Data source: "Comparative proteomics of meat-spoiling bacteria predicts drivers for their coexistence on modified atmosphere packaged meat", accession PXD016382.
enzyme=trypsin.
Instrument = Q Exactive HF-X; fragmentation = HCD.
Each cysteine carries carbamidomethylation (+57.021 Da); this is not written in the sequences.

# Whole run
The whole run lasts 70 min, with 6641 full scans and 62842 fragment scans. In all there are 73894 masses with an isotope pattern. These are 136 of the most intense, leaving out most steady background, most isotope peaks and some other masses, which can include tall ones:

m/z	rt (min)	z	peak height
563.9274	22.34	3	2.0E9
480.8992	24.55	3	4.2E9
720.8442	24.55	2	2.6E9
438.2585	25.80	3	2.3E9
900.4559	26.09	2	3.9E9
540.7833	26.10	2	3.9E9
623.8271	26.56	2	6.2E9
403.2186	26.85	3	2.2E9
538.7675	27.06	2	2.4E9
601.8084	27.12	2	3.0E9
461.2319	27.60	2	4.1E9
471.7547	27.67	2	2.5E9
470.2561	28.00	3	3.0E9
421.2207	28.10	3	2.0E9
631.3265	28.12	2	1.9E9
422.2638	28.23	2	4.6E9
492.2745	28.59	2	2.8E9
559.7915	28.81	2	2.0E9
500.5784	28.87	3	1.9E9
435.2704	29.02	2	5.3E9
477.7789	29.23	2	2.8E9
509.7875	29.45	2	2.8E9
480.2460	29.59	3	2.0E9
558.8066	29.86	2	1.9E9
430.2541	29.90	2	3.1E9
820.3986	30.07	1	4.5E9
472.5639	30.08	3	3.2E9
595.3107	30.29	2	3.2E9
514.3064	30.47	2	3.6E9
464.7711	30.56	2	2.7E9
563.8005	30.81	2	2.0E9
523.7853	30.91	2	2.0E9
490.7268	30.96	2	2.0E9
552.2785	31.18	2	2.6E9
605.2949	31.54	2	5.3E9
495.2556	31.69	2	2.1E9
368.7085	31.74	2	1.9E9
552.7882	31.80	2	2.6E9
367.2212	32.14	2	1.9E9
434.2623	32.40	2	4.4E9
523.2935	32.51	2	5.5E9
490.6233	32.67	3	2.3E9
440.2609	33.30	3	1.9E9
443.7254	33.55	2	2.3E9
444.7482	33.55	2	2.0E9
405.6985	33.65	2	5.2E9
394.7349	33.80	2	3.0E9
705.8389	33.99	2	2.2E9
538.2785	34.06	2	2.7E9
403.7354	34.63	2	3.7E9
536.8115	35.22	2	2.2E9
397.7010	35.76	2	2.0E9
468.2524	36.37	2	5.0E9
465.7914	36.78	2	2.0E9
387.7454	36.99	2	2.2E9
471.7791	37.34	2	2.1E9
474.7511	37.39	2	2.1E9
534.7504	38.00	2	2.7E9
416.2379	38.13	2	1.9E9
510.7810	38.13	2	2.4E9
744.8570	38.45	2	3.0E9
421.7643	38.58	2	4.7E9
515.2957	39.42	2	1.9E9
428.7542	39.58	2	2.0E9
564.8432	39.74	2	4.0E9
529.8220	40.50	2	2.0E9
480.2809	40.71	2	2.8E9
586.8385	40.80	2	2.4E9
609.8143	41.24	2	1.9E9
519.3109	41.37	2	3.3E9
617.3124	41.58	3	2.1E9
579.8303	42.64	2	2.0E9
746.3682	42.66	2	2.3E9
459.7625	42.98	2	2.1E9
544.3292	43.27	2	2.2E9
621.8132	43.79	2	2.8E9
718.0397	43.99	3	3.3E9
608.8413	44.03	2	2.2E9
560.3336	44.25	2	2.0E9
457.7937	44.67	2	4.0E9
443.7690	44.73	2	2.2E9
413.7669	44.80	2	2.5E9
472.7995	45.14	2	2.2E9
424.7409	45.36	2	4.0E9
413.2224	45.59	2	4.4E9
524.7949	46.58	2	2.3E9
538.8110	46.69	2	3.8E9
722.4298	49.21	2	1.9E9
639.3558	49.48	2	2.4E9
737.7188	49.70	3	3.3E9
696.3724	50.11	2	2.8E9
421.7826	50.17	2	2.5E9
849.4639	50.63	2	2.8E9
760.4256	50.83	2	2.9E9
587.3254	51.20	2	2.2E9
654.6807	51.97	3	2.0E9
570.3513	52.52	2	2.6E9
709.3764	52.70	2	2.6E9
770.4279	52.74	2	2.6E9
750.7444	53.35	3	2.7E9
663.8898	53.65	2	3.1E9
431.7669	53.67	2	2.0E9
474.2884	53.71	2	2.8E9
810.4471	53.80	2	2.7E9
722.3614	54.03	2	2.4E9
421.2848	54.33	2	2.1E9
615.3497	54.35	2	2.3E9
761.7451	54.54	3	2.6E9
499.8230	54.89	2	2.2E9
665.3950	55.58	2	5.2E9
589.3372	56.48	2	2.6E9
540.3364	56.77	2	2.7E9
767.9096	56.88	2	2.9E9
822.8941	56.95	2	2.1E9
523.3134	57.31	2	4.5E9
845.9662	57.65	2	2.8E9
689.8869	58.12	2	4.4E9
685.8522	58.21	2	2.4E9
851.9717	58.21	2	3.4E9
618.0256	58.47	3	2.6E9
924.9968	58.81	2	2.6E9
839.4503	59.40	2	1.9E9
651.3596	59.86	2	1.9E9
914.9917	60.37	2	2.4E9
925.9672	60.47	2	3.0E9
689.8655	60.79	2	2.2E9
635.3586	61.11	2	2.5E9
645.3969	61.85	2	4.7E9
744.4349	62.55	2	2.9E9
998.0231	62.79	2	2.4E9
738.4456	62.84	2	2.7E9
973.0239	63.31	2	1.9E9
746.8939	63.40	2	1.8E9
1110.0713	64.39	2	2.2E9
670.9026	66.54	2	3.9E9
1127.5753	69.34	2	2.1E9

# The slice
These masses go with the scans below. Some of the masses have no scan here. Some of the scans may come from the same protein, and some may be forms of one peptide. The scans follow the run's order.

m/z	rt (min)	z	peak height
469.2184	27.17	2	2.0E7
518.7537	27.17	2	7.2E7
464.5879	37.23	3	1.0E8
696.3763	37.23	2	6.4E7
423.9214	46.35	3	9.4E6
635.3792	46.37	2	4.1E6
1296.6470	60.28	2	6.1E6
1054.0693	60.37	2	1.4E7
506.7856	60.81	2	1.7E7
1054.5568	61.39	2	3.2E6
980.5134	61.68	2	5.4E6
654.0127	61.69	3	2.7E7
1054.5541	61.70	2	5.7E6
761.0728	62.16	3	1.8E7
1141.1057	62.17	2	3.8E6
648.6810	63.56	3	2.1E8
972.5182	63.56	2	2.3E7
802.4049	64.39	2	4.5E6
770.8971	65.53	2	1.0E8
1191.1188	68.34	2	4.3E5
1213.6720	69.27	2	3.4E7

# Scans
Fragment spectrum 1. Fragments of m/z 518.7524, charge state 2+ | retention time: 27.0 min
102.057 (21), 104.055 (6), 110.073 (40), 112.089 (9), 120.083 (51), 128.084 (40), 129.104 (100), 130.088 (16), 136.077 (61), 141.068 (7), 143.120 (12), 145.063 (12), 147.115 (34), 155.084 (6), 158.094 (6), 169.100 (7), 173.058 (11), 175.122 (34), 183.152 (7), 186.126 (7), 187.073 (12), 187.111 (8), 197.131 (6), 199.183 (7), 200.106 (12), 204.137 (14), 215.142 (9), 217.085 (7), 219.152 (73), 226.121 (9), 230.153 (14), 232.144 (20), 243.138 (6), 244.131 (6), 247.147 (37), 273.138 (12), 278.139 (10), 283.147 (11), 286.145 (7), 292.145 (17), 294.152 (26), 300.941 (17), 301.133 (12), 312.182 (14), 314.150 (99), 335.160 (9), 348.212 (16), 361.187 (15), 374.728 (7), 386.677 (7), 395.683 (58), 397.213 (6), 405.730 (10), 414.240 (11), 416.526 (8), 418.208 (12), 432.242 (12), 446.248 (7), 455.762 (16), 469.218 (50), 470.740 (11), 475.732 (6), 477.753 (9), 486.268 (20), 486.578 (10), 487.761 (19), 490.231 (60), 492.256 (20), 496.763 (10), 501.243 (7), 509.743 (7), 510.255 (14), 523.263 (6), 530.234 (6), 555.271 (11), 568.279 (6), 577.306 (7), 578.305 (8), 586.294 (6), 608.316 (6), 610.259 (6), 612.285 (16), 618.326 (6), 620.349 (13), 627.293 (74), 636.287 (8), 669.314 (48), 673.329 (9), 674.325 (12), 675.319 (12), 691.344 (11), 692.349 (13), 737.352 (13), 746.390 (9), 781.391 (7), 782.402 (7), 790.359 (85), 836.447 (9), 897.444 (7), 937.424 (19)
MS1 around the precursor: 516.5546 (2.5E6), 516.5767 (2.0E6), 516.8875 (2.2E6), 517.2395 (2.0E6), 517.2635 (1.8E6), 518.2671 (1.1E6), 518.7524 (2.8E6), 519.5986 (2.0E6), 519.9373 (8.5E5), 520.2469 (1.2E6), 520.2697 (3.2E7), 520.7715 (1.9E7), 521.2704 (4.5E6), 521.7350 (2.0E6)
Assignments: 175.122 is y1 +R | 232.144 is y2 +G | 361.187 is y3 +E | 490.231 is y4 +E | 627.293 is y5 +H | 314.150 is y5^2+ | 790.359 is y6 +Y | 395.683 is y6^2+ | 937.424 is y7 +F | 469.218 is y7^2+ | 247.147 is b2 +VF | 158.094 is y1-NH3 | 386.677 is y6-H2O^2+ | 219.152 is a2 | 509.743 is parent-H2O^2+ | 187.073 is internal EG | 273.138 is internal YH-CO | 301.133 is internal YH | 102.057 is imm E | 110.073 is imm H | 112.089 is imm R-NH3 | 120.083 is imm F | 136.077 is imm Y
Peptide candidates:
- VFYHEEGR | very high, 99%
Source protein: Phenylalanine--tRNA ligase beta subunit (pheT, A0AAW9K3W0)

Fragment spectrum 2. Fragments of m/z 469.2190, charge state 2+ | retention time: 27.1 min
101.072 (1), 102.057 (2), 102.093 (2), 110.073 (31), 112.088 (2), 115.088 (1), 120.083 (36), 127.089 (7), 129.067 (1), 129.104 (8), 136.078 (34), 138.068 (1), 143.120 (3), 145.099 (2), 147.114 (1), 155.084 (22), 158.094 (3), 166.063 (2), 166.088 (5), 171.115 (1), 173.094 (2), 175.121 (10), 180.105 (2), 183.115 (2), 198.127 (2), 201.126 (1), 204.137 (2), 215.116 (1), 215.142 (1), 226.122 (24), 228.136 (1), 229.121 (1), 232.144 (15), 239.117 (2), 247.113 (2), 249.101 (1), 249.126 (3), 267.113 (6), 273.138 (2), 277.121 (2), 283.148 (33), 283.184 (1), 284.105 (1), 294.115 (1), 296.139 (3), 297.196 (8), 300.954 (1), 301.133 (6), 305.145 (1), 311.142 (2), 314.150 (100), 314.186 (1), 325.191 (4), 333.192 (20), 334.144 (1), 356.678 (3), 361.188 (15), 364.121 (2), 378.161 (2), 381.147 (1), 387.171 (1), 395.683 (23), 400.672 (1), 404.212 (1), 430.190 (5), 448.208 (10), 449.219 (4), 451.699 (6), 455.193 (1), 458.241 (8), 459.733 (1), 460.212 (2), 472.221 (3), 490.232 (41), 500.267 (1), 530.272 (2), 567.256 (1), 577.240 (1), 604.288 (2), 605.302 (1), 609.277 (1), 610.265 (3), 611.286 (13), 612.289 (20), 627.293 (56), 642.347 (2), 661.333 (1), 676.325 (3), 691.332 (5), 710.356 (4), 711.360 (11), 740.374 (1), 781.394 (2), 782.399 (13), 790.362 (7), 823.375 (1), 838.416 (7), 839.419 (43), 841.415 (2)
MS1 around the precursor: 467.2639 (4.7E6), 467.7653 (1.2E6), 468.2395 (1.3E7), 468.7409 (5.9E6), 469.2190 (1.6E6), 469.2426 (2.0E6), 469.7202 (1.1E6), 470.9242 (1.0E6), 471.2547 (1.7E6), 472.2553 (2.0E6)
Compared with scan 1, this peptide measures about 99.07 Da lighter. The two peak together, so the shorter may have broken off the longer in the ion source. The peaks in common include that scan's y1, y2, y3, y4, y5, y5^2+, y6 and y6^2+.
Assignments: 175.121 is y1 +R | 232.144 is y2 +G | 361.188 is y3 +E | 490.232 is y4 +E | 627.293 is y5 +H | 314.150 is y5^2+ | 790.362 is y6 +Y | 395.683 is y6^2+ | 311.142 is b2 +FY | 448.208 is b3 +H | 158.094 is y1-NH3 | 215.116 is y2-NH3 | 472.221 is y4-H2O | 609.277 is y5-H2O | 610.265 is y5-NH3 | 305.145 is y5-H2O^2+ | 387.171 is y6-NH3^2+ | 430.190 is b3-H2O | 283.148 is a2 | 460.212 is parent-H2O^2+ | 239.117 is internal HE-CO | 249.101 is internal HE-H2O | 267.113 is internal HE | 273.138 is internal YH-CO | 301.133 is internal YH | 102.057 is imm E | 110.073 is imm H | 112.088 is imm R-NH3 | 120.083 is imm F | 136.078 is imm Y
Peptide candidates:
- FYHEEGR | very high, 99%
Source protein: Phenylalanine--tRNA ligase beta subunit (pheT, A0AAW9K3W0)

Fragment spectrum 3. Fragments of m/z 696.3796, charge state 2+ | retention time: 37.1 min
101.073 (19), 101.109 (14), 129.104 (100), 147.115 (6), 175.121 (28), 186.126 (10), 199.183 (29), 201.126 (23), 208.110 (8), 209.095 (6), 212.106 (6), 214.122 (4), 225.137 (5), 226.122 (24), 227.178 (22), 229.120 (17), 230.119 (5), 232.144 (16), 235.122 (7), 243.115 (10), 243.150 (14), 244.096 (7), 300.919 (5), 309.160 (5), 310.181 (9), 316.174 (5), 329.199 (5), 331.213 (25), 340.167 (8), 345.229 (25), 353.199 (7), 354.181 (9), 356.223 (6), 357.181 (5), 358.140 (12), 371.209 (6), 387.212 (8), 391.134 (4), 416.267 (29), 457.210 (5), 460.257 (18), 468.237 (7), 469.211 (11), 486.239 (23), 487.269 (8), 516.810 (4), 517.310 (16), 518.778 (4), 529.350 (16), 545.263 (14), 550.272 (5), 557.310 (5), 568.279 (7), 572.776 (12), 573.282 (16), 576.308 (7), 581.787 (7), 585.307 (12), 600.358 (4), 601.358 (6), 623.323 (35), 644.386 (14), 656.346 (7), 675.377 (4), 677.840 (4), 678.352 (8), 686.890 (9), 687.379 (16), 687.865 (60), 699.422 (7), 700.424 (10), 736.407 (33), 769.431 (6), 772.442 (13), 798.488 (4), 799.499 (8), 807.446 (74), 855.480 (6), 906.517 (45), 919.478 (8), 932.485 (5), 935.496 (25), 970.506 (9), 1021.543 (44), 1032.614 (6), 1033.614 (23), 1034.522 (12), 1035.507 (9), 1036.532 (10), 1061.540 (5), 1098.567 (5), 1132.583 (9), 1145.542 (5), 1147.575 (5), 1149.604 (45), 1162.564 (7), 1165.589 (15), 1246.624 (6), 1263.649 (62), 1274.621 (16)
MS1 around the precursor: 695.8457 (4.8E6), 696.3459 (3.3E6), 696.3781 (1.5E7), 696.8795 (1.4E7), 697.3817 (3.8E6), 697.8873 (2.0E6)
Assignments: 175.121 is y1 +R | 232.144 is y2 +G | 331.213 is y3 +V | 460.257 is y4 +E | 623.323 is y5 +Y | 736.407 is y6 +L | 807.446 is y7 +A | 906.517 is y8 +V | 1021.543 is y9 +D | 1149.604 is y10 +Q | 1263.649 is y11 +N | 243.150 is b2 +KN | 371.209 is b3 +Q | 486.239 is b4 +D | 585.307 is b5 +V | 656.346 is b6 +A | 769.431 is b7 +L | 1061.540 is b9 +YE | 1132.583 is y10-NH3 | 1246.624 is y11-NH3 | 225.137 is b2-H2O | 226.122 is b2-NH3 | 353.199 is b3-H2O | 354.181 is b3-NH3 | 469.211 is b4-NH3 | 568.279 is b5-NH3 | 101.109 is a1 | 557.310 is a5 | 687.865 is parent-NH3^2+ | 244.096 is internal QD | 358.140 is internal NQD | 457.210 is internal NQDV | 101.073 is imm Q
Peptide candidates:
- KNQDVALYEVGR | very high, 99%
Source protein: Phenylalanine--tRNA ligase beta subunit (pheT, A0AAW9K3W0)
Likely also present: VEQDM[+15.9949]QDIAGLR/2 at m/z 695.84, with 229.120 is b2 | 345.229 is y3 | 357.181 is b3 | 416.267 is y4 | 529.350 is y5 | 644.386 is y6 | 772.442 is y7 | 919.478 is y8 | 1162.564 is y10

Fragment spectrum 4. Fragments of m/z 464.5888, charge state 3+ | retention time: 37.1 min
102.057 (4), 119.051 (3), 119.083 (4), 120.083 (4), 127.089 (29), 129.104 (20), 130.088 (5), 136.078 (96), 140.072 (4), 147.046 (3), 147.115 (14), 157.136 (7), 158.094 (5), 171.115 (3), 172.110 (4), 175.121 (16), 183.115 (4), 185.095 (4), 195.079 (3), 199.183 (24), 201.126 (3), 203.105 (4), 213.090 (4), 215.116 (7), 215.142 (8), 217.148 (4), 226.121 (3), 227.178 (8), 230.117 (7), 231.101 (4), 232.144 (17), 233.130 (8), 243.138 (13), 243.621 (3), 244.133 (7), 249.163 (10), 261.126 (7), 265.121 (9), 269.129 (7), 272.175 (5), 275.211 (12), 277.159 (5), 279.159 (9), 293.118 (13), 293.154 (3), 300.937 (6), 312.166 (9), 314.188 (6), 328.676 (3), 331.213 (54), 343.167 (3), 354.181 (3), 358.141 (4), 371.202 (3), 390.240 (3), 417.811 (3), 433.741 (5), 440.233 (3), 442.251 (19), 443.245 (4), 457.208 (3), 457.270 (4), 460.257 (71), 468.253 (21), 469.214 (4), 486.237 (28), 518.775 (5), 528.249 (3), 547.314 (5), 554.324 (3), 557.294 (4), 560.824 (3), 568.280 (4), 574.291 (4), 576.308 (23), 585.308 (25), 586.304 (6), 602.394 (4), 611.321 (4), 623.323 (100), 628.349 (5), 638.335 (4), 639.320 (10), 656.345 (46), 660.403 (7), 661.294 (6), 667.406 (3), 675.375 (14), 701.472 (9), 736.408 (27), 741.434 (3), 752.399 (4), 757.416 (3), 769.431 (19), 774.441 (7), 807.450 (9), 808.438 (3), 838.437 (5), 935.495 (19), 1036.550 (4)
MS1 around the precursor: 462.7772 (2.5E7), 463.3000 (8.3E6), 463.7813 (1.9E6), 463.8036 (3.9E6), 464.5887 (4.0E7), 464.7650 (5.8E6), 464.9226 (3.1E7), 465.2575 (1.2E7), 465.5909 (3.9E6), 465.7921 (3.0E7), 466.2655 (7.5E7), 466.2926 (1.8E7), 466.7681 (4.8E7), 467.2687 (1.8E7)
The same neutral mass as scan 3, in a different charge state and at about the same time. The peaks in common include scan 3's b7, y1, y2, y3, y4, y5, y6 and y7.
Assignments: 175.121 is y1 +R | 232.144 is y2 +G | 331.213 is y3 +V | 460.257 is y4 +E | 623.323 is y5 +Y | 312.166 is y5^2+ | 736.408 is y6 +L | 807.450 is y7 +A | 486.237 is b4 | 243.621 is b4^2+ | 585.308 is b5 +V | 293.154 is b5^2+ | 656.345 is b6 +A | 328.676 is b6^2+ | 769.431 is b7 +L | 158.094 is y1-NH3 | 215.116 is y2-NH3 | 314.188 is y3-NH3 | 442.251 is y4-H2O | 226.121 is b2-NH3 | 354.181 is b3-NH3 | 469.214 is b4-NH3 | 568.280 is b5-NH3 | 638.335 is b6-H2O | 639.320 is b6-NH3 | 752.399 is b7-NH3 | 628.349 is a6 | 741.434 is a7 | 171.115 is internal VA | 249.163 is internal LY-CO | 265.121 is internal YE-CO | 277.159 is internal LY | 293.118 is internal YE | 343.167 is internal QDV | 358.141 is internal NQD | 457.208 is internal NQDV | 102.057 is imm E | 136.078 is imm Y
Peptide candidates:
- KNQDVALYEVGR | very high, 99%
Source protein: Phenylalanine--tRNA ligase beta subunit (pheT, A0AAW9K3W0)
Likely also present: ILETPYVGEDKK/3 at m/z 464.59, with 147.115 is y1 | 227.178 is b2 | 275.211 is y2 | 390.240 is y3 | 457.270 is b4 | 554.324 is b5 | 576.308 is y5 | 675.375 is y6 | 838.437 is y7 | 935.495 is y8 | 1036.550 is y9

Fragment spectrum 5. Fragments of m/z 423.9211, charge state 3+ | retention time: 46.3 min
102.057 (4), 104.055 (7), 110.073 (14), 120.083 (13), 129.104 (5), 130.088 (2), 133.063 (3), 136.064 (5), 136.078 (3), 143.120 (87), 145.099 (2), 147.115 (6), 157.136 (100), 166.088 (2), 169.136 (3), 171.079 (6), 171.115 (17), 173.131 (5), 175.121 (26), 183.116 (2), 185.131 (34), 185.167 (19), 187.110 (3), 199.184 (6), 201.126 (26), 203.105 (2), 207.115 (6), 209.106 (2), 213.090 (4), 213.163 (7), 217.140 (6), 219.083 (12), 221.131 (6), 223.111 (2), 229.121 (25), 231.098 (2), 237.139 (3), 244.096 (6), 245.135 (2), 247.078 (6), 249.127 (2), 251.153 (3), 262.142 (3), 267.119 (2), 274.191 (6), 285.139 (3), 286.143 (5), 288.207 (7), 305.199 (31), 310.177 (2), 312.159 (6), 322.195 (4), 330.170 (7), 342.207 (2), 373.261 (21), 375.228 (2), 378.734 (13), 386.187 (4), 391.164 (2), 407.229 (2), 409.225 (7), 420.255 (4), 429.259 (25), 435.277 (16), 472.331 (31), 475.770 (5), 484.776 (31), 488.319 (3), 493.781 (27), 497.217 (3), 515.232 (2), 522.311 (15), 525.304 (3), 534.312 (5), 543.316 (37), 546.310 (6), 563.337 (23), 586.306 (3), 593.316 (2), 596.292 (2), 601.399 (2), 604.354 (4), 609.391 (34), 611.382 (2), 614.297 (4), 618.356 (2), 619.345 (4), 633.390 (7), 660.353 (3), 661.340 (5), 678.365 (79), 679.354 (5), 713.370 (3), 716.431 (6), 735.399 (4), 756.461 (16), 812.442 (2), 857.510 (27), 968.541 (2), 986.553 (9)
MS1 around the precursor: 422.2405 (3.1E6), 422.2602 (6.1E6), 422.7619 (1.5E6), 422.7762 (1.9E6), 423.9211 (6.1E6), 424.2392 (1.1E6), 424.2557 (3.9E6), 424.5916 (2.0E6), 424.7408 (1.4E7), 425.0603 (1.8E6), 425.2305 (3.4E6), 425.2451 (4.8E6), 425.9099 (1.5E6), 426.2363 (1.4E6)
Assignments: 175.121 is y1 +R | 274.191 is y2 +V | 373.261 is y3 +V | 472.331 is y4 +V | 609.391 is y5 +H | 305.199 is y5^2+ | 756.461 is y6 +F | 378.734 is y6^2+ | 857.510 is y7 +T | 429.259 is y7^2+ | 986.553 is y8 +E | 493.781 is y8^2+ | 543.316 is y9^2+ +V | 185.131 is b2 +AL | 420.255 is y7-H2O^2+ | 968.541 is y8-H2O | 484.776 is y8-H2O^2+ | 534.312 is y9-H2O^2+ | 157.136 is a2 | 185.167 is internal LV-CO | 201.126 is internal VE-CO | 213.163 is internal LV | 221.131 is internal TF-CO | 229.121 is internal VE | 237.139 is internal HV | 249.127 is internal TF | 285.139 is internal FH | 312.159 is internal VET-H2O | 330.170 is internal VET | 342.207 is internal LVE | 386.187 is internal TFH | 515.232 is internal ETFH | 102.057 is imm E | 110.073 is imm H | 120.083 is imm F
Peptide candidates:
- ALVETFHVVVR | very high, 99%
Source protein: Phenylalanine--tRNA ligase beta subunit (pheT, A0AAW9K3W0)
Likely also present: GIDQFIR/2 at m/z 424.74, with 171.115 is b2 | 286.143 is b3 | 288.207 is y2 | 435.277 is y3 | 563.337 is y4 | 678.365 is y5

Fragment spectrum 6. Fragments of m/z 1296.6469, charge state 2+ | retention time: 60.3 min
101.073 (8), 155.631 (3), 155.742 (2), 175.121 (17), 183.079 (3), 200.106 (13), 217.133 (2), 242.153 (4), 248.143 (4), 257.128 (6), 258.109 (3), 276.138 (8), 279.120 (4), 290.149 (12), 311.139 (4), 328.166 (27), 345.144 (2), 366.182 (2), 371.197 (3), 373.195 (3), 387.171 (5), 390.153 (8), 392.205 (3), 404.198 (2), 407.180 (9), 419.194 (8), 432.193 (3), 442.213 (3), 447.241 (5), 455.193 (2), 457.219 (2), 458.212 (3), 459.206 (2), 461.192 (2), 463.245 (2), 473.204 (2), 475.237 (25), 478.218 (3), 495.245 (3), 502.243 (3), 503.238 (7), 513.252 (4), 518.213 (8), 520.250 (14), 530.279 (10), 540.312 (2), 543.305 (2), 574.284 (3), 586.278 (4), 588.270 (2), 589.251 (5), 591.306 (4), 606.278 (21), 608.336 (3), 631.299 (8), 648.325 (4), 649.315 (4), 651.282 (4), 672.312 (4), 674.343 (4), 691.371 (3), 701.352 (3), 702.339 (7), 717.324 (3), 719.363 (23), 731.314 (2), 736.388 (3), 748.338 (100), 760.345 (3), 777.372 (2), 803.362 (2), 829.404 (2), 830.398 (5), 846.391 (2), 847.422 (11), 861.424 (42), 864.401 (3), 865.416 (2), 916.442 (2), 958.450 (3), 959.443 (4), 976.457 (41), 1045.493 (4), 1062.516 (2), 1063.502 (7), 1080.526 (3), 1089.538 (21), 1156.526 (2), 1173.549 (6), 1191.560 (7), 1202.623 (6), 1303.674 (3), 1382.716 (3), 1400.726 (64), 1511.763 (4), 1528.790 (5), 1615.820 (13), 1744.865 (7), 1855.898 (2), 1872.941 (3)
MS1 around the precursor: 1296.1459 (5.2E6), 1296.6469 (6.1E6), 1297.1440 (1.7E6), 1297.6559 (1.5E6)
Assignments: 175.121 is y1 +R | 290.149 is y2 +D | 419.194 is y3 +E | 651.282 is y5 +MT | 748.338 is y6 +P | 861.424 is y7 +L | 1089.538 is y9 +LD | 1202.623 is y10 +L | 1303.674 is y11 +T | 1400.726 is y12 +P | 1528.790 is y13 +Q | 1744.865 is y15 +ES | 200.106 is b2 +AQ | 328.166 is b3 +Q | 475.237 is b4 +F | 606.278 is b5 +M | 719.363 is b6 +L | 847.422 is b7 +Q | 1063.502 is b9 +ES | 1191.560 is b10 +Q | 1615.820 is b14 | 731.314 is y6-NH3 | 1382.716 is y12-H2O | 1511.763 is y13-NH3 | 1855.898 is y16-NH3 | 183.079 is b2-NH3 | 311.139 is b3-NH3 | 458.212 is b4-NH3 | 588.270 is b5-H2O | 589.251 is b5-NH3 | 701.352 is b6-H2O | 702.339 is b6-NH3 | 830.398 is b7-NH3 | 958.450 is b8-H2O | 959.443 is b8-NH3 | 1045.493 is b9-H2O | 1173.549 is b10-H2O | 447.241 is a4 | 691.371 is a6 | 242.153 is internal LQ | 248.143 is internal QF-CO | 257.128 is internal QQ | 276.138 is internal QF | 279.120 is internal FM | 345.144 is internal QES | 371.197 is internal LQE | 373.195 is internal MLQ | 392.205 is internal FML | 404.198 is internal QQF | 407.180 is internal QFM | 457.219 is internal DLPM | 473.204 is internal QESQ | 502.243 is internal MLQE | 540.312 is internal PTLLD | 101.073 is imm Q
Peptide candidates:
- AQQFMLQESQPTLLDLPMTEDR via the M+1 peak | very high, 99%
Source protein: Phenylalanine--tRNA ligase beta subunit (pheT, A0AAW9K3W0)

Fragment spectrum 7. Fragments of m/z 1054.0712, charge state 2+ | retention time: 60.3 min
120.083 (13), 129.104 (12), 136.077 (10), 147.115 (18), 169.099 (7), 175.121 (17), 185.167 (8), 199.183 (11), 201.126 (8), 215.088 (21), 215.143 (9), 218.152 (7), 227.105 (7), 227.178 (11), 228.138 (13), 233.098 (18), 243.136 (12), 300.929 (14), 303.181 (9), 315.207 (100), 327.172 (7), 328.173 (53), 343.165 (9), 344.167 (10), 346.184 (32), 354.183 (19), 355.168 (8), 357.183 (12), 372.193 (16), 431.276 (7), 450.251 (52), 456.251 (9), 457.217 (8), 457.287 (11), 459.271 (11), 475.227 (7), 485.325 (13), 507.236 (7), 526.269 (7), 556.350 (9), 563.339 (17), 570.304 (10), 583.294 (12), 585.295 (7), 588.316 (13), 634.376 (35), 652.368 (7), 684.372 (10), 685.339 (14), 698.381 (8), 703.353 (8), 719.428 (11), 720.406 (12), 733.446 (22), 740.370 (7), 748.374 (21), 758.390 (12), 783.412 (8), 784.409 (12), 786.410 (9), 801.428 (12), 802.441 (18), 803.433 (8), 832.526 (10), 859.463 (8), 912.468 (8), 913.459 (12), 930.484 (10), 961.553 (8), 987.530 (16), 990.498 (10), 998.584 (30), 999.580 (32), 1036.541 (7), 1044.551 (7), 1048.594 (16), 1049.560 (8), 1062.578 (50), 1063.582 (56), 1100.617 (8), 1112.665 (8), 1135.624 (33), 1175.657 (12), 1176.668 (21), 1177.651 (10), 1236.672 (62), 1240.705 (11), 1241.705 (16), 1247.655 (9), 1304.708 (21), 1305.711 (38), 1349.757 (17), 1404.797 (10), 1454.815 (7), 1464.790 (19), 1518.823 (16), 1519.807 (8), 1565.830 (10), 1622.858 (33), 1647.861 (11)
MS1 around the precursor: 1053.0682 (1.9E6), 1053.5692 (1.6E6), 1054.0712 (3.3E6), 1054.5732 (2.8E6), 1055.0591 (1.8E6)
Assignments: 175.121 is y1 +R | 303.181 is y2 +Q | 450.251 is y3 +F | 563.339 is y4 +I | 634.376 is y5 +A | 733.446 is y6 +V | 961.553 is y8 +EV | 1048.594 is y9 +S | 1135.624 is y10 +S | 1236.672 is y11 +T | 1349.757 is y12 +I | 1464.790 is y13 +D | 1565.830 is y14 +T | 783.412 is y14^2+ | 1622.858 is y15 +G | 228.138 is b2 +IN | 372.193 is b4 +GS | 859.463 is y16-H2O^2+ | 354.183 is b4-H2O | 355.168 is b4-NH3 | 740.370 is b8-H2O | 120.083 is imm F
Peptide candidates:
- INGSLGTDITSSEVVAIFQR | very high, 99%
Source protein: Phenylalanine--tRNA ligase beta subunit (pheT, A0AAW9K3W0)
Likely also present: MTILENVELPM[+15.9949]VYAGIPAK/2 at m/z 1053.07, with 147.115 is y1 | 218.152 is y2 | 233.098 is b2 | 315.207 is y3 | 346.184 is b3 | 459.271 is b4 | 556.350 is y6 | 588.316 is b5 | 801.428 is b7 | 1062.578 is y10 | 1175.657 is y11 | 1304.708 is y12

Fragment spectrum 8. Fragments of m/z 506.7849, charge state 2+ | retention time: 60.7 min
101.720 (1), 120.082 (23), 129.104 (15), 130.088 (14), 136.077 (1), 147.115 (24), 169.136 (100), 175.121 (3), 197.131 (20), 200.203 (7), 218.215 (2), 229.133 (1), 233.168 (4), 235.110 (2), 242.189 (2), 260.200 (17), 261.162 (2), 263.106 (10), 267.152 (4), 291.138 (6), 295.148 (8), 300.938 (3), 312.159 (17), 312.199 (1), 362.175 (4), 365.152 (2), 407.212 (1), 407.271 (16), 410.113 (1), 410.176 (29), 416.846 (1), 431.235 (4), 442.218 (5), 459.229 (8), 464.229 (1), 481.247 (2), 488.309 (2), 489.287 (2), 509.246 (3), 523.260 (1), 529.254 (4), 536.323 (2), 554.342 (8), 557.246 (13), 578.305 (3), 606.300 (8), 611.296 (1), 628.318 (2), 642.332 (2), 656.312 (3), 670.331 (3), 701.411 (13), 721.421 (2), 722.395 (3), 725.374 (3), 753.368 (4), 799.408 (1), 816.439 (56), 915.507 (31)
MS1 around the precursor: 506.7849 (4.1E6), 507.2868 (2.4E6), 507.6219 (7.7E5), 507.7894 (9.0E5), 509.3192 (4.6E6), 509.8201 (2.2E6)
Assignments: 147.115 is y1 +K | 260.200 is y2 +L | 407.271 is y3 +F | 554.342 is y4 +F | 701.411 is y5 +F | 816.439 is y6 +D | 915.507 is y7 +V | 197.131 is b2 +PV | 312.159 is b3 +D | 459.229 is b4 +F | 606.300 is b5 +F | 753.368 is b6 +F | 129.104 is y1-H2O | 130.088 is y1-NH3 | 242.189 is y2-H2O | 799.408 is y6-NH3 | 169.136 is a2 | 431.235 is a4 | 578.305 is a5 | 725.374 is a6 | 233.168 is internal FL-CO | 235.110 is internal DF-CO | 261.162 is internal FL | 263.106 is internal DF | 267.152 is internal FF-CO | 295.148 is internal FF | 362.175 is internal VDF | 410.176 is internal DFF | 442.218 is internal FFF | 509.246 is internal VDFF | 557.246 is internal DFFF | 120.082 is imm F
Peptide candidates:
- PVDFFFLK | very high, 99%
Source protein: Phenylalanine--tRNA ligase beta subunit (pheT, A0AAW9K3W0)

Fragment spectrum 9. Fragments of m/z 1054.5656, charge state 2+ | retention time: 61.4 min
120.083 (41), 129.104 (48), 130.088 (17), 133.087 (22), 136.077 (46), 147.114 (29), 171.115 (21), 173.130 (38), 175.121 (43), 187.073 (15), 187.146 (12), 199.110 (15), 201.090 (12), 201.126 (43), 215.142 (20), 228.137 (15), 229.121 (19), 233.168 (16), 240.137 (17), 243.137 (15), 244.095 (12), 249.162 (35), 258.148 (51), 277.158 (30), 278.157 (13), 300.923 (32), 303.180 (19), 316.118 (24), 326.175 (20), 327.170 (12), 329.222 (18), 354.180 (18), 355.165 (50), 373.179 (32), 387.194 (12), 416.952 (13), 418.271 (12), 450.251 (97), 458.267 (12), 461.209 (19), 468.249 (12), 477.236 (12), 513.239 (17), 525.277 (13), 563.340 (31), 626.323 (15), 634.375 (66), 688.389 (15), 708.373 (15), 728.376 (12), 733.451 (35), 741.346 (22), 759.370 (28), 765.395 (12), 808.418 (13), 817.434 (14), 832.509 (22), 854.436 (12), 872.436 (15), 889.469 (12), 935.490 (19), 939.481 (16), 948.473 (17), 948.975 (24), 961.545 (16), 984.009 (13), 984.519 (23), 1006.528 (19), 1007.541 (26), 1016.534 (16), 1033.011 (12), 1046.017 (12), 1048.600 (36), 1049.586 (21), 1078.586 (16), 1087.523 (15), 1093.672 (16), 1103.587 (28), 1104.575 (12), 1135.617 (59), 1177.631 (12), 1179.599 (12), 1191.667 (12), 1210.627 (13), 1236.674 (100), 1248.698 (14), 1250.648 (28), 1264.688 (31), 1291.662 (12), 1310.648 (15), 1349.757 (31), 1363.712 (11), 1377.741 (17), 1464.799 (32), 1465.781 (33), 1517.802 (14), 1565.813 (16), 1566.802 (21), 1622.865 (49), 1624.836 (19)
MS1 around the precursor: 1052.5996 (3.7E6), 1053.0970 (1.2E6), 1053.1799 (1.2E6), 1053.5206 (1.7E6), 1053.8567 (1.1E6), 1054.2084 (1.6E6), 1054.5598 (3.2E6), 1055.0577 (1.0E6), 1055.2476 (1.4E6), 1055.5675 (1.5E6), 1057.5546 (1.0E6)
Against scan 7, the neutral mass is about 0.99 Da heavier. Recurring here: that scan's y8, y9, y10, y11, y12, y13, y14 and y15. Moved by the same mass: that scan's b2 to 229.121, b4 to 373.179.
Assignments: 175.121 is y1 +R | 303.180 is y2 +Q | 450.251 is y3 +F | 563.340 is y4 +I | 634.375 is y5 +A | 733.451 is y6 +V | 832.509 is y7 +V | 961.545 is y8 +E | 1048.600 is y9 +S | 1135.617 is y10 +S | 1236.674 is y11 +T | 1349.757 is y12 +I | 1464.799 is y13 +D | 1565.813 is y14 +T | 1622.865 is y15 +G | 229.121 is b2 +IN[+0.9840] | 373.179 is b4 +GS | 759.370 is b8 | 872.436 is b9 +I | 355.165 is b4-H2O | 468.249 is b5-H2O | 525.277 is b6-H2O | 626.323 is b7-H2O | 741.346 is b8-H2O | 854.436 is b9-H2O | 201.126 is a2 | 258.148 is a3 | 387.194 is internal LGTD | 120.083 is imm F
Peptide candidates:
- IN[+0.9840]GSLGTDITSSEVVAIFQR | high, 95%
Source protein: Phenylalanine--tRNA ligase beta subunit (pheT, A0AAW9K3W0)

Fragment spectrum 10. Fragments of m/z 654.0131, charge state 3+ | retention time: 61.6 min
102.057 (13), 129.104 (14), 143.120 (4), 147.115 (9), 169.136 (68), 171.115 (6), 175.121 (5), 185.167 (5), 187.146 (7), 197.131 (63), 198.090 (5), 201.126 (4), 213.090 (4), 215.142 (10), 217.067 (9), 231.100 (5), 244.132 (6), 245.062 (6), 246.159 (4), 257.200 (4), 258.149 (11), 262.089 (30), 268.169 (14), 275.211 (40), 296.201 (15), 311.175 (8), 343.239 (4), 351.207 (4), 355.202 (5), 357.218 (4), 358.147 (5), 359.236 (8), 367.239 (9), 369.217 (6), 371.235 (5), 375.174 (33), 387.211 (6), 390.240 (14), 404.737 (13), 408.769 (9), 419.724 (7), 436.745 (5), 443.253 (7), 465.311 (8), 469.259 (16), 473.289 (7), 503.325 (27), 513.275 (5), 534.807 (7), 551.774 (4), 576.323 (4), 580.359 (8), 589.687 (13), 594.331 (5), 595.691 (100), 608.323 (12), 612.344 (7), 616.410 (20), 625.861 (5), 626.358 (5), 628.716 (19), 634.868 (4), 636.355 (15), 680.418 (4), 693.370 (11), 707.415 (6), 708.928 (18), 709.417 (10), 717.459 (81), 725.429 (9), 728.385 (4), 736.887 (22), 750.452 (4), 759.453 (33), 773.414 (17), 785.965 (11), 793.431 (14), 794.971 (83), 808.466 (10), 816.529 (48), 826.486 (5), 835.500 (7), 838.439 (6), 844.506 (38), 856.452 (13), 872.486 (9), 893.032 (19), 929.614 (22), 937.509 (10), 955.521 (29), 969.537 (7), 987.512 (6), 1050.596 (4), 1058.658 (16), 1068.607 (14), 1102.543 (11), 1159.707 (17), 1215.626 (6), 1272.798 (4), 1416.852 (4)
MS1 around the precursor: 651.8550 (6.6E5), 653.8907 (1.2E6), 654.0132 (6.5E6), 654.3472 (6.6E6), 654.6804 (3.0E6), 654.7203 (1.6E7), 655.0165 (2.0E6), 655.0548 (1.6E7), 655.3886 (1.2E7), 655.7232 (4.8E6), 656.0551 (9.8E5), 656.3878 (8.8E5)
Assignments: 175.121 is y1 +R | 246.159 is y2 +A | 473.289 is y4 +NI | 636.355 is y5 +Y | 773.414 is y6 +H | 387.211 is y6^2+ | 872.486 is y7 +V | 436.745 is y7^2+ | 987.512 is y8 +D | 1102.543 is y9 +D | 551.774 is y9^2+ | 1215.626 is y10 +L | 608.323 is y10^2+ | 693.370 is y12^2+ +GL | 736.887 is y13^2+ +S | 793.431 is y14^2+ +L | 262.089 is b2 +M[+15.9949]N | 375.174 is b3 +L | 198.090 is b2-CH4SO | 245.062 is b2-NH3 | 311.175 is b3-CH4SO | 358.147 is b3-NH3
Peptide candidates:
- M[+15.9949]NLLSGLLDDVHYNIAR | very high, 99%
Source protein: Phenylalanine--tRNA ligase beta subunit (pheT, A0AAW9K3W0)

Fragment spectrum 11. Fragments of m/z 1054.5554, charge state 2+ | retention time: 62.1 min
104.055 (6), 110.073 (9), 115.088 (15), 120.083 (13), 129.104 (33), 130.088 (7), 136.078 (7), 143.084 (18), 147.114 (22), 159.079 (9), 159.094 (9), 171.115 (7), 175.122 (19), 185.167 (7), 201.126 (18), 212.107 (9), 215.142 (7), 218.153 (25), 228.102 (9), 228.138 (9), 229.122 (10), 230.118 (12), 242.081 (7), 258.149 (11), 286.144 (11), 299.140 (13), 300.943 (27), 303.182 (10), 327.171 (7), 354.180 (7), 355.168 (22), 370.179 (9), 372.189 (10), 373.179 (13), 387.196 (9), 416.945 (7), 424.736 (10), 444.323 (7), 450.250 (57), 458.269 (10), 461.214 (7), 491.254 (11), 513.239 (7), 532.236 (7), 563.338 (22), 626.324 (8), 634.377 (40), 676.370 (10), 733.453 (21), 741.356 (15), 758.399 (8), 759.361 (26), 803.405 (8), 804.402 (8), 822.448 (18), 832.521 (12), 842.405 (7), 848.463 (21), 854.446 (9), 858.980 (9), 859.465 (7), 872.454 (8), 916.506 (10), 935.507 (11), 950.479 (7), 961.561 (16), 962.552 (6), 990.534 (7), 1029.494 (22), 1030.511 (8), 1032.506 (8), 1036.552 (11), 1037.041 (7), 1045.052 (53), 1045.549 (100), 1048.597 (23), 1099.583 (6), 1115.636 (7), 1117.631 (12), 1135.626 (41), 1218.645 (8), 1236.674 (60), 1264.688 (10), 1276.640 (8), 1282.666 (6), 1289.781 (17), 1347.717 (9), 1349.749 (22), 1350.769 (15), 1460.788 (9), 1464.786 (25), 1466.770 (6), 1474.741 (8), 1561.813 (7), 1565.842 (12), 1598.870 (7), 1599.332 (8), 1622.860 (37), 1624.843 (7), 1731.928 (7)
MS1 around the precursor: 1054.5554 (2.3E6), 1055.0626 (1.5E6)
The same precursor as scan 9. The peaks in common include that scan's y8, y9, y10, y11, y12, y13, y14 and y15.
Assignments: 175.122 is y1 +R | 303.182 is y2 +Q | 450.250 is y3 +F | 563.338 is y4 +I | 634.377 is y5 +A | 733.453 is y6 +V | 832.521 is y7 +V | 961.561 is y8 +E | 1048.597 is y9 +S | 1135.626 is y10 +S | 1236.674 is y11 +T | 1349.749 is y12 +I | 1464.786 is y13 +D | 1565.842 is y14 +T | 1622.860 is y15 +G | 229.122 is b2 +IN[+0.9840] | 286.144 is b3 +G | 373.179 is b4 +S | 759.361 is b8 | 872.454 is b9 +I | 1474.741 is b15 | 1117.631 is y10-H2O | 859.465 is y16-H2O^2+ | 355.168 is b4-H2O | 626.324 is b7-H2O | 741.356 is b8-H2O | 854.446 is b9-H2O | 201.126 is a2 | 258.149 is a3 | 1045.549 is parent-H2O^2+ | 159.079 is internal GT | 171.115 is internal LG | 215.142 is internal IT | 387.196 is internal LGTD | 120.083 is imm F
Peptide candidates:
- IN[+0.9840]GSLGTDITSSEVVAIFQR | high, 95%
Source protein: Phenylalanine--tRNA ligase beta subunit (pheT, A0AAW9K3W0)

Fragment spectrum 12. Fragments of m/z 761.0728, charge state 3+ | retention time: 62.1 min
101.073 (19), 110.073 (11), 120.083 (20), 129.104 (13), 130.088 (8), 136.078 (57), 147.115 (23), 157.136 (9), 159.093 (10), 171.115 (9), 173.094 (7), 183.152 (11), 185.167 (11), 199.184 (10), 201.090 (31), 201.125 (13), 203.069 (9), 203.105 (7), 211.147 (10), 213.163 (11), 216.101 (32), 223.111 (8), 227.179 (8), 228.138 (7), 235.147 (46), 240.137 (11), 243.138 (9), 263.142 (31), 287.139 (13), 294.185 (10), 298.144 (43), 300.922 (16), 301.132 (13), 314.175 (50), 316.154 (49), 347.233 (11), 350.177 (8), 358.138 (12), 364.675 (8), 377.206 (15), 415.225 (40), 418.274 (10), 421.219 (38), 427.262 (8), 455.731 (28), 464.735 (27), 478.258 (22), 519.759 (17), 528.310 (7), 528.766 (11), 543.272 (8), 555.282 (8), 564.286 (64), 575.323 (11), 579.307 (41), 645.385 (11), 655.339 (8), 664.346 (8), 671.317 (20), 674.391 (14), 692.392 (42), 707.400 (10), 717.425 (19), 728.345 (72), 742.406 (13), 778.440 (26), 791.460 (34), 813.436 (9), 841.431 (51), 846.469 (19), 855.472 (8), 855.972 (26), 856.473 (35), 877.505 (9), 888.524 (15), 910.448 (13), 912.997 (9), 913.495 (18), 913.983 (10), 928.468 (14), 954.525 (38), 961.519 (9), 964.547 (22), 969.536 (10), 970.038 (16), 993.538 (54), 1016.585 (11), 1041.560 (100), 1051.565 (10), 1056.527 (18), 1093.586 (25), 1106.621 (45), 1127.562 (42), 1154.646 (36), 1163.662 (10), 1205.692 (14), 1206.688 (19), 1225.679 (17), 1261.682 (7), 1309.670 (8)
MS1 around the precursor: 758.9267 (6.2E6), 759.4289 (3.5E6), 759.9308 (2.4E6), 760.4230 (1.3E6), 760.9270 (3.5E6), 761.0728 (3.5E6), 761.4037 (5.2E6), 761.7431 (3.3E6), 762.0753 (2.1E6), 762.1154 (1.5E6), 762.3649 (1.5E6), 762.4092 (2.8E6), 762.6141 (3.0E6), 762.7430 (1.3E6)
Assignments: 147.115 is y1 +K | 377.206 is y3 +TE | 478.258 is y4 +T | 579.307 is y5 +T | 692.392 is y6 +L | 791.460 is y7 +V | 954.525 is y8 +Y | 1041.560 is y9 +S | 1154.646 is y10 +I | 1225.679 is y11 +A | 301.132 is b2 +HY | 671.317 is b6 | 728.345 is b7 +G | 364.675 is b7^2+ | 841.431 is b8 +L | 421.219 is b8^2+ | 928.468 is b9 +S | 464.735 is b9^2+ | 1056.527 is b10 +Q | 528.766 is b10^2+ | 1127.562 is b11 +A | 564.286 is b11^2+ | 664.346 is b13^2+ +IS | 129.104 is y1-H2O | 130.088 is y1-NH3 | 910.448 is b9-H2O | 455.731 is b9-H2O^2+ | 519.759 is b10-H2O^2+ | 555.282 is b11-H2O^2+ | 1309.670 is b13-H2O | 655.339 is b13-H2O^2+ | 813.436 is a8 | 171.115 is internal GL | 185.167 is internal VL-CO | 201.125 is internal LS | 203.105 is internal TT | 213.163 is internal VL | 216.101 is internal SQ | 235.147 is internal YV-CO | 243.138 is internal LE | 263.142 is internal YV | 287.139 is internal SQA | 350.177 is internal SYV | 101.073 is imm Q | 110.073 is imm H | 136.078 is imm Y
Peptide candidates:
- HYLEGAGLSQAISYVLTTTEK | very high, 99%
Source protein: Phenylalanine--tRNA ligase beta subunit (pheT, A0AAW9K3W0)
Likely also present: DSIVIFEGELASLK/2 at m/z 760.93, with 203.069 is b2 | 316.154 is b3 | 347.233 is y3 | 415.225 is b4 | 418.274 is y4 | 528.310 is b5 | 717.425 is y7 | 846.469 is y8 | 993.538 is y9 | 1106.621 is y10 | 1205.692 is y11

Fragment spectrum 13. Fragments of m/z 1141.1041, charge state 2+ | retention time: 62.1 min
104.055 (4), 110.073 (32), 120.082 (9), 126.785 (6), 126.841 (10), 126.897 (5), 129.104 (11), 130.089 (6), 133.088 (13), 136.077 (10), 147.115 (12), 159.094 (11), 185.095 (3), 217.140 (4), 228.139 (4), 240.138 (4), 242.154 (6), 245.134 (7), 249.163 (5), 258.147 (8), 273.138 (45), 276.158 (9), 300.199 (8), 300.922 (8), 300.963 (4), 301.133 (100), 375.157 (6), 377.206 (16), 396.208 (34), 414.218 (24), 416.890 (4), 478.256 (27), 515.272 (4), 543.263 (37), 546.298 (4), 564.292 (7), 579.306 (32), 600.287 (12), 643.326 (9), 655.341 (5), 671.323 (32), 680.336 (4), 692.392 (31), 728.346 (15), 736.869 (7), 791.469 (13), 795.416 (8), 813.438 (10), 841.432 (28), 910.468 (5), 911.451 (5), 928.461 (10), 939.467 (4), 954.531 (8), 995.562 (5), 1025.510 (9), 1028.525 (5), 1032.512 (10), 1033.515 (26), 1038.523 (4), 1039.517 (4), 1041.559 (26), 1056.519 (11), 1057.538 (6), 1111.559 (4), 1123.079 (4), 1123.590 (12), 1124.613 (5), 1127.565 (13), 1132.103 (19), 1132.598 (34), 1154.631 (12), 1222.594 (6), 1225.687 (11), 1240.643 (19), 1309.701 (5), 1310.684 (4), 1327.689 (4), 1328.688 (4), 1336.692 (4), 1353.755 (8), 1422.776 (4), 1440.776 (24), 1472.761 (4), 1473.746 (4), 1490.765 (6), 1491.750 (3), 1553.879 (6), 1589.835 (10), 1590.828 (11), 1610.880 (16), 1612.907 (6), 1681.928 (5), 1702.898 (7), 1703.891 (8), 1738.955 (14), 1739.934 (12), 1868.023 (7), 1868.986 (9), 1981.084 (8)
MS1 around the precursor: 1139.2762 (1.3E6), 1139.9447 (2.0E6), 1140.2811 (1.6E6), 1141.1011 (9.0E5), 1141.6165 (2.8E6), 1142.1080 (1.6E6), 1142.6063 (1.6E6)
Same neutral mass as scan 12, in a different charge state and at about the same time. The peaks in common include scan 12's y4, y5, y6, y7, y8, y9, y10 and y11.
Assignments: 147.115 is y1 +K | 276.158 is y2 +E | 377.206 is y3 +T | 478.256 is y4 +T | 579.306 is y5 +T | 692.392 is y6 +L | 791.469 is y7 +V | 954.531 is y8 +Y | 1041.559 is y9 +S | 1154.631 is y10 +I | 1225.687 is y11 +A | 1353.755 is y12 +Q | 1440.776 is y13 +S | 1553.879 is y14 +L | 1610.880 is y15 +G | 1681.928 is y16 +A | 1738.955 is y17 +G | 1981.084 is y19 +LE | 301.133 is b2 +HY | 414.218 is b3 +L | 543.263 is b4 +E | 600.287 is b5 +G | 671.323 is b6 +A | 728.346 is b7 +G | 841.432 is b8 +L | 928.461 is b9 +S | 1056.519 is b10 +Q | 1127.565 is b11 +A | 564.292 is b11^2+ | 1240.643 is b12 +I | 1327.689 is b13 +S | 1490.765 is b14 +Y | 1589.835 is b15 +V | 795.416 is b15^2+ | 1702.898 is b16 +L | 129.104 is y1-H2O | 130.089 is y1-NH3 | 258.147 is y2-H2O | 1422.776 is y13-H2O | 396.208 is b3-H2O | 910.468 is b9-H2O | 1038.523 is b10-H2O | 655.341 is b13-H2O^2+ | 736.869 is b14-H2O^2+ | 273.138 is a2 | 643.326 is a6 | 813.438 is a8 | 1028.525 is a10 | 1132.103 is parent-H2O^2+ | 1132.598 is parent-NH3^2+ | 242.154 is internal AGL | 110.073 is imm H | 136.077 is imm Y | 1328.688 is b13 iso1 | 1590.828 is b15 iso1 | 1703.891 is b16 iso1
Peptide candidates:
- HYLEGAGLSQAISYVLTTTEK | very high, 99%
Source protein: Phenylalanine--tRNA ligase beta subunit (pheT, A0AAW9K3W0)

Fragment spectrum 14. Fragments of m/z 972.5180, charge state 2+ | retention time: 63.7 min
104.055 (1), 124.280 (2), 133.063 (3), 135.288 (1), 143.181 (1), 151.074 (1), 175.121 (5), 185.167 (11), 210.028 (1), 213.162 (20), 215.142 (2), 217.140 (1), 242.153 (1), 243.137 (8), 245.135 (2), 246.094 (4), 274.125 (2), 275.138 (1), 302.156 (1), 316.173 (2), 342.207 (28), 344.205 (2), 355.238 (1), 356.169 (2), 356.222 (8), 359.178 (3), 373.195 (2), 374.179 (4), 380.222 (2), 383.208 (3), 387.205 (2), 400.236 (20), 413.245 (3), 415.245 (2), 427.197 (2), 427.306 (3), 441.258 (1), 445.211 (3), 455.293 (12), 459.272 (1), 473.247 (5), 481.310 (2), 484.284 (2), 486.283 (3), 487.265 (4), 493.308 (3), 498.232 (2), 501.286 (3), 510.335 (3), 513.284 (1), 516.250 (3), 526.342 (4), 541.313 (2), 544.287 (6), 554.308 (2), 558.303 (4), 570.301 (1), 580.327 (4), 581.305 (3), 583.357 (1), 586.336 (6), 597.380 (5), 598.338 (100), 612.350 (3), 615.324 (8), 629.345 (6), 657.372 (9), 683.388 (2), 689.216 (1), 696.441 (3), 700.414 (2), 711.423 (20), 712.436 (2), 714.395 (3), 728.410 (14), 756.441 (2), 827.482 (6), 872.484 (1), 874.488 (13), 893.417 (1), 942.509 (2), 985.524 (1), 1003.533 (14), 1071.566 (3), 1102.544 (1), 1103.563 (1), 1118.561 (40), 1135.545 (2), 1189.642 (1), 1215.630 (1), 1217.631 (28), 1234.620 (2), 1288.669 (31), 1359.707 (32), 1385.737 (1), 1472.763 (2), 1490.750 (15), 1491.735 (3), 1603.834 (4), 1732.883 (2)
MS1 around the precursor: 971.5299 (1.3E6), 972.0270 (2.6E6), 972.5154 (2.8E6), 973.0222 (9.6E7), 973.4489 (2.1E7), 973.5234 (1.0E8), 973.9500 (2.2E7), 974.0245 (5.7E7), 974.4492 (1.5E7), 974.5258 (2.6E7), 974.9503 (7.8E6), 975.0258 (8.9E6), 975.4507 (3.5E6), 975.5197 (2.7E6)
Relative to scan 10, the neutral mass is about 16.00 Da lighter. Recurring here: that scan's y1, y7, y9 and y10. Moved by the same mass: scan 10's b2 to 246.094, b3 to 359.178.
Assignments: 175.121 is y1 +R | 872.484 is y7 | 1102.544 is y9 +DD | 1215.630 is y10 +L | 1385.737 is y12 +GL | 1472.763 is y13 +S | 246.094 is b2 +MN | 359.178 is b3 +L | 104.055 is imm M
Peptide candidates:
- MNLLSGLLDDVHYNIAR | high, 90%
Source protein: Phenylalanine--tRNA ligase beta subunit (pheT, A0AAW9K3W0)
Likely also present: VLELMAAVDEYIPTPQR/2 at m/z 973.02, with 213.162 is b2 | 342.207 is b3 | 400.236 is y3 | 455.293 is b4 | 501.286 is y4 | 586.336 is b5 | 598.338 is y5 | 657.372 is b6 | 711.423 is y6 | 728.410 is b7 | 827.482 is b8 | 874.488 is y7 | 942.509 is b9 | 1003.533 is y8 | 1118.561 is y9 | 1217.631 is y10 | 1234.620 is b11 | 1288.669 is y11 | 1359.707 is y12 | 1490.750 is y13 | 1603.834 is y14 | 1732.883 is y15

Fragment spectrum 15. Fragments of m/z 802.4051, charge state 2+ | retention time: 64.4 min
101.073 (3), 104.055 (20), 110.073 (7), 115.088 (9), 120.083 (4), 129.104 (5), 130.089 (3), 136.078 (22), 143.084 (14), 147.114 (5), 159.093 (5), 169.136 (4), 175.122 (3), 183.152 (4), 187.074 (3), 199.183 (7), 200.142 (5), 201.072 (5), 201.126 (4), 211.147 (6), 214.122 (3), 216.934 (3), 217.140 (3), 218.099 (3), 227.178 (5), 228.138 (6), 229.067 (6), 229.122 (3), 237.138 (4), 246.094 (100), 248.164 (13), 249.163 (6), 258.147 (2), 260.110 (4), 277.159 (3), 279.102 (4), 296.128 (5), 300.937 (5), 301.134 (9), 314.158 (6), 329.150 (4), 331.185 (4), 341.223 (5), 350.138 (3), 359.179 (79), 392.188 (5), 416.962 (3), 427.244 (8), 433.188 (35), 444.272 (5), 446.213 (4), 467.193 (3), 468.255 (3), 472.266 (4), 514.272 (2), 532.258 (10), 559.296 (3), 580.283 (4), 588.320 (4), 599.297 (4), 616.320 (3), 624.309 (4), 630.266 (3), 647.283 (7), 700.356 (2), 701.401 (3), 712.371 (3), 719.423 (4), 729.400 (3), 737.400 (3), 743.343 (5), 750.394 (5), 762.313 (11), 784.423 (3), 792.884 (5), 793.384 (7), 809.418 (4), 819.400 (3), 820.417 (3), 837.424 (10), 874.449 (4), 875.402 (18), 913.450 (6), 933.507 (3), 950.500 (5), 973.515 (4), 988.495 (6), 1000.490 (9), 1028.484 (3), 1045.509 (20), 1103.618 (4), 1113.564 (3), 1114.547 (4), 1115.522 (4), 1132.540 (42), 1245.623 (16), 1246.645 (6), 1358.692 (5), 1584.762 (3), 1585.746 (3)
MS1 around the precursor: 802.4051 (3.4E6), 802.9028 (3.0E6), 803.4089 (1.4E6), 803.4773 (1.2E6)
Compared with scan 14, the neutral mass is about 340.23 Da lighter. Shared peaks include scan 14's b2 and b3. Shifted by that mass: scan 14's y7 to 532.258 (y4 here), y9 to 762.313 (y6 here), y10 to 875.402 (y7 here), y12 to 1045.509 (y9 here), y13 to 1132.540 (y10 here).
Assignments: 296.128 is y2 +YN | 433.188 is y3 +H | 532.258 is y4 +V | 647.283 is y5 +D | 762.313 is y6 +D | 875.402 is y7 +L | 988.495 is y8 +L | 1045.509 is y9 +G | 1132.540 is y10 +S | 1245.623 is y11 +L | 246.094 is b2 +MN | 359.179 is b3 +L | 472.266 is b4 +L | 559.296 is b5 +S | 616.320 is b6 +G | 729.400 is b7 +L | 279.102 is y2-NH3 | 630.266 is y5-NH3 | 1028.484 is y9-NH3 | 1115.522 is y10-NH3 | 229.067 is b2-NH3 | 599.297 is b6-NH3 | 712.371 is b7-NH3 | 218.099 is a2 | 331.185 is a3 | 444.272 is a4 | 199.183 is internal LL-CO | 200.142 is internal NL-CO | 201.126 is internal LS | 227.178 is internal LL | 228.138 is internal NL | 229.122 is internal LD | 237.138 is internal VH | 258.147 is internal LSG | 301.134 is internal HY | 341.223 is internal NLL | 467.193 is internal DDVH | 104.055 is imm M | 110.073 is imm H | 136.078 is imm Y
Peptide candidates:
- MNLLSGLLDDVHYN | very high, 99%
Source protein: Phenylalanine--tRNA ligase beta subunit (pheT, A0AAW9K3W0)

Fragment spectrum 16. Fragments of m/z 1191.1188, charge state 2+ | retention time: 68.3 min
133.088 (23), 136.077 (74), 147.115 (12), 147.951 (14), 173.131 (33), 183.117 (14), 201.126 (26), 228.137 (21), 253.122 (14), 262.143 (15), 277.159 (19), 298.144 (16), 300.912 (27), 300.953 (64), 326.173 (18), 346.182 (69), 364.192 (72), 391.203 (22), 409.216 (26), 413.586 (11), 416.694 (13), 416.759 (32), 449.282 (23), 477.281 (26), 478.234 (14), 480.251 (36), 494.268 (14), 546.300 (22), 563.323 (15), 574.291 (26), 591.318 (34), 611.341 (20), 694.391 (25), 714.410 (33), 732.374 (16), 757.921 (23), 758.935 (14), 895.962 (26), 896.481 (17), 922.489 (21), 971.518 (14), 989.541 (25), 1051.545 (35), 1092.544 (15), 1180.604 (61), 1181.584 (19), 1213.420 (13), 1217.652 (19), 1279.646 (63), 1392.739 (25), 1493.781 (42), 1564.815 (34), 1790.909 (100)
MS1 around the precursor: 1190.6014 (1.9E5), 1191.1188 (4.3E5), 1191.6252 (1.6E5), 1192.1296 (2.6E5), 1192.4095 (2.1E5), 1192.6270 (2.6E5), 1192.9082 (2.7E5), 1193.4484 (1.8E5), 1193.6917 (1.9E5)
Assignments: 147.115 is y1 +K | 262.143 is y2 +D | 409.216 is y3 +F | 480.251 is y4 +A | 694.391 is y6 +TL | 922.489 is y8 +EV | 1051.545 is y9 +E | 1180.604 is y10 +E | 1279.646 is y11 +V | 1392.739 is y12 +L | 1493.781 is y13 +T | 1564.815 is y14 +A | 1790.909 is y16 +PE | 895.962 is y16^2+ | 201.126 is b2 +LS | 364.192 is b3 +Y | 477.281 is b4 +L | 591.318 is b5 +N | 391.203 is y3-H2O | 183.117 is b2-H2O | 346.182 is b3-H2O | 574.291 is b5-NH3 | 173.131 is a2 | 449.282 is a4 | 563.323 is a5 | 228.137 is internal LN | 277.159 is internal YL | 298.144 is internal PEA | 478.234 is internal SYLN | 136.077 is imm Y
Peptide candidates:
- LSYLNPEATLVEEEVTLAFDK | high, 90%
Source protein: Phenylalanine--tRNA ligase beta subunit (pheT, A0AAW9K3W0)

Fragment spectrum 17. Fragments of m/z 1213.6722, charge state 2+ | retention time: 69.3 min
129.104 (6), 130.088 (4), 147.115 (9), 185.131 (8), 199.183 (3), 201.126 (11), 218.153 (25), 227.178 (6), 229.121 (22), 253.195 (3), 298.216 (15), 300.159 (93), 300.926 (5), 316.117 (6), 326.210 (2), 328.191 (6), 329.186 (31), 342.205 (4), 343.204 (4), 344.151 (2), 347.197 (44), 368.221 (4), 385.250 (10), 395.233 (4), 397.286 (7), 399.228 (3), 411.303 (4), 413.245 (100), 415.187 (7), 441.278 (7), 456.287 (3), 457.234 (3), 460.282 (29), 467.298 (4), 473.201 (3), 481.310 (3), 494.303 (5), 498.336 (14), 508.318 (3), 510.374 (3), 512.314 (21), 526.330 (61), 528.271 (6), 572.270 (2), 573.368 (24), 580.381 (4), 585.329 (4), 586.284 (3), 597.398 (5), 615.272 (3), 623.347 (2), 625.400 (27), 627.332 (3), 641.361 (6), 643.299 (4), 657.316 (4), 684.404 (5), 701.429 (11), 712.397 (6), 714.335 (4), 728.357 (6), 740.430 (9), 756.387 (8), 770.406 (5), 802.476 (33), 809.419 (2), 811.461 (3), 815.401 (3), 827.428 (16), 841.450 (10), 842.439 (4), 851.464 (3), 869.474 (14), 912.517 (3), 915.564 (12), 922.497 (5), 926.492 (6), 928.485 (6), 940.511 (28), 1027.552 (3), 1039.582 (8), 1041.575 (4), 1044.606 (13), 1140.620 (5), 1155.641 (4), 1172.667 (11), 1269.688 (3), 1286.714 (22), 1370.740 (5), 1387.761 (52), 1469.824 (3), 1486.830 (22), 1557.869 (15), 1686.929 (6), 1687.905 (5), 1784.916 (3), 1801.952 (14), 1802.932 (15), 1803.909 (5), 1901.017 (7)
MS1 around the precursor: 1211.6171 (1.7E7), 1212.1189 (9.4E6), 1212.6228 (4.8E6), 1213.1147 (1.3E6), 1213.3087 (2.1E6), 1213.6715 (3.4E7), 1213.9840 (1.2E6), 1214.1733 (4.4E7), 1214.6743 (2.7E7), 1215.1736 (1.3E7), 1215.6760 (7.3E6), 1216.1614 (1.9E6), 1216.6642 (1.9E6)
Assignments: 147.115 is y1 +K | 218.153 is y2 +A | 347.197 is y3 +E | 460.282 is y4 +I | 573.368 is y5 +L | 701.429 is y6 +Q | 802.476 is y7 +T | 915.564 is y8 +I | 1044.606 is y9 +E | 1172.667 is y10 +Q | 1286.714 is y11 +N | 1387.761 is y12 +T | 1486.830 is y13 +V | 1557.869 is y14 +A | 1801.952 is y16 +DE | 1901.017 is y17 +V | 229.121 is b2 +DI | 300.159 is b3 +A | 413.245 is b4 +L | 526.330 is b5 +L | 625.400 is b6 +V | 740.430 is b7 +D | 869.474 is b8 +E | 940.511 is b9 +A | 1039.582 is b10 +V | 1140.620 is b11 +T | 129.104 is y1-H2O | 130.088 is y1-NH3 | 329.186 is y3-H2O | 684.404 is y6-NH3 | 1155.641 is y10-NH3 | 1269.688 is y11-NH3 | 1370.740 is y12-NH3 | 1784.916 is y16-NH3 | 395.233 is b4-H2O | 508.318 is b5-H2O | 851.464 is b8-H2O | 922.497 is b9-H2O | 201.126 is a2 | 385.250 is a4 | 498.336 is a5 | 912.517 is a9 | 185.131 is internal IA | 199.183 is internal LL-CO | 227.178 is internal LL | 298.216 is internal IAL | 316.117 is internal DEA | 328.191 is internal LVD | 343.204 is internal ITQ | 344.151 is internal VDE | 397.286 is internal ALLV | 411.303 is internal IALL | 415.187 is internal VDEA | 441.278 is internal LLVD | 456.287 is internal ITQL | 457.234 is internal LVDE
Peptide candidates:
- DIALLVDEAVTNQEITQLIEAK | very high, 99%
Source protein: Phenylalanine--tRNA ligase beta subunit (pheT, A0AAW9K3W0)

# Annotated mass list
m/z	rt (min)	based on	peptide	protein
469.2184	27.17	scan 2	FYHEEGR	pheT
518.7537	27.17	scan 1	VFYHEEGR	pheT
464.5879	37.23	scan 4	KNQDVALYEVGR	pheT
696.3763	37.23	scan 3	KNQDVALYEVGR	pheT
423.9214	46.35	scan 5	ALVETFHVVVR	pheT
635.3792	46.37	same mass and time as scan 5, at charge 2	ALVETFHVVVR	pheT
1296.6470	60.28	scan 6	AQQFMLQESQPTLLDLPMTEDR via the M+1 peak	pheT
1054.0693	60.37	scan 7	INGSLGTDITSSEVVAIFQR	pheT
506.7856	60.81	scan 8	PVDFFFLK	pheT
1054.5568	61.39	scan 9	IN[+0.9840]GSLGTDITSSEVVAIFQR	pheT
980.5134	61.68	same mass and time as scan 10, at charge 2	M[+15.9949]NLLSGLLDDVHYNIAR	pheT
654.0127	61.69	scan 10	M[+15.9949]NLLSGLLDDVHYNIAR	pheT
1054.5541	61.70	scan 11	IN[+0.9840]GSLGTDITSSEVVAIFQR	pheT
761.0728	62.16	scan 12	HYLEGAGLSQAISYVLTTTEK	pheT
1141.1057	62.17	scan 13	HYLEGAGLSQAISYVLTTTEK	pheT
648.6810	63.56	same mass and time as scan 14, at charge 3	MNLLSGLLDDVHYNIAR	pheT
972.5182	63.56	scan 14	MNLLSGLLDDVHYNIAR	pheT
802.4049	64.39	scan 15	MNLLSGLLDDVHYN	pheT
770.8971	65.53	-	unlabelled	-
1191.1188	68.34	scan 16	LSYLNPEATLVEEEVTLAFDK	pheT
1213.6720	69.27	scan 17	DIALLVDEAVTNQEITQLIEAK	pheT

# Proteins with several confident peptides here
- Scans 1, 2, 3, 4, 5, 6, 7, 8, 9, 10, 11, 12, 13, 14, 15, 16 and 17: 12 peptides of Phenylalanine--tRNA ligase beta subunit (pheT, A0AAW9K3W0). These scans cover residues 422-441, 509-551, 556-592, 620-627, 720-741, 771-791 and 795-805 of its 805 residues.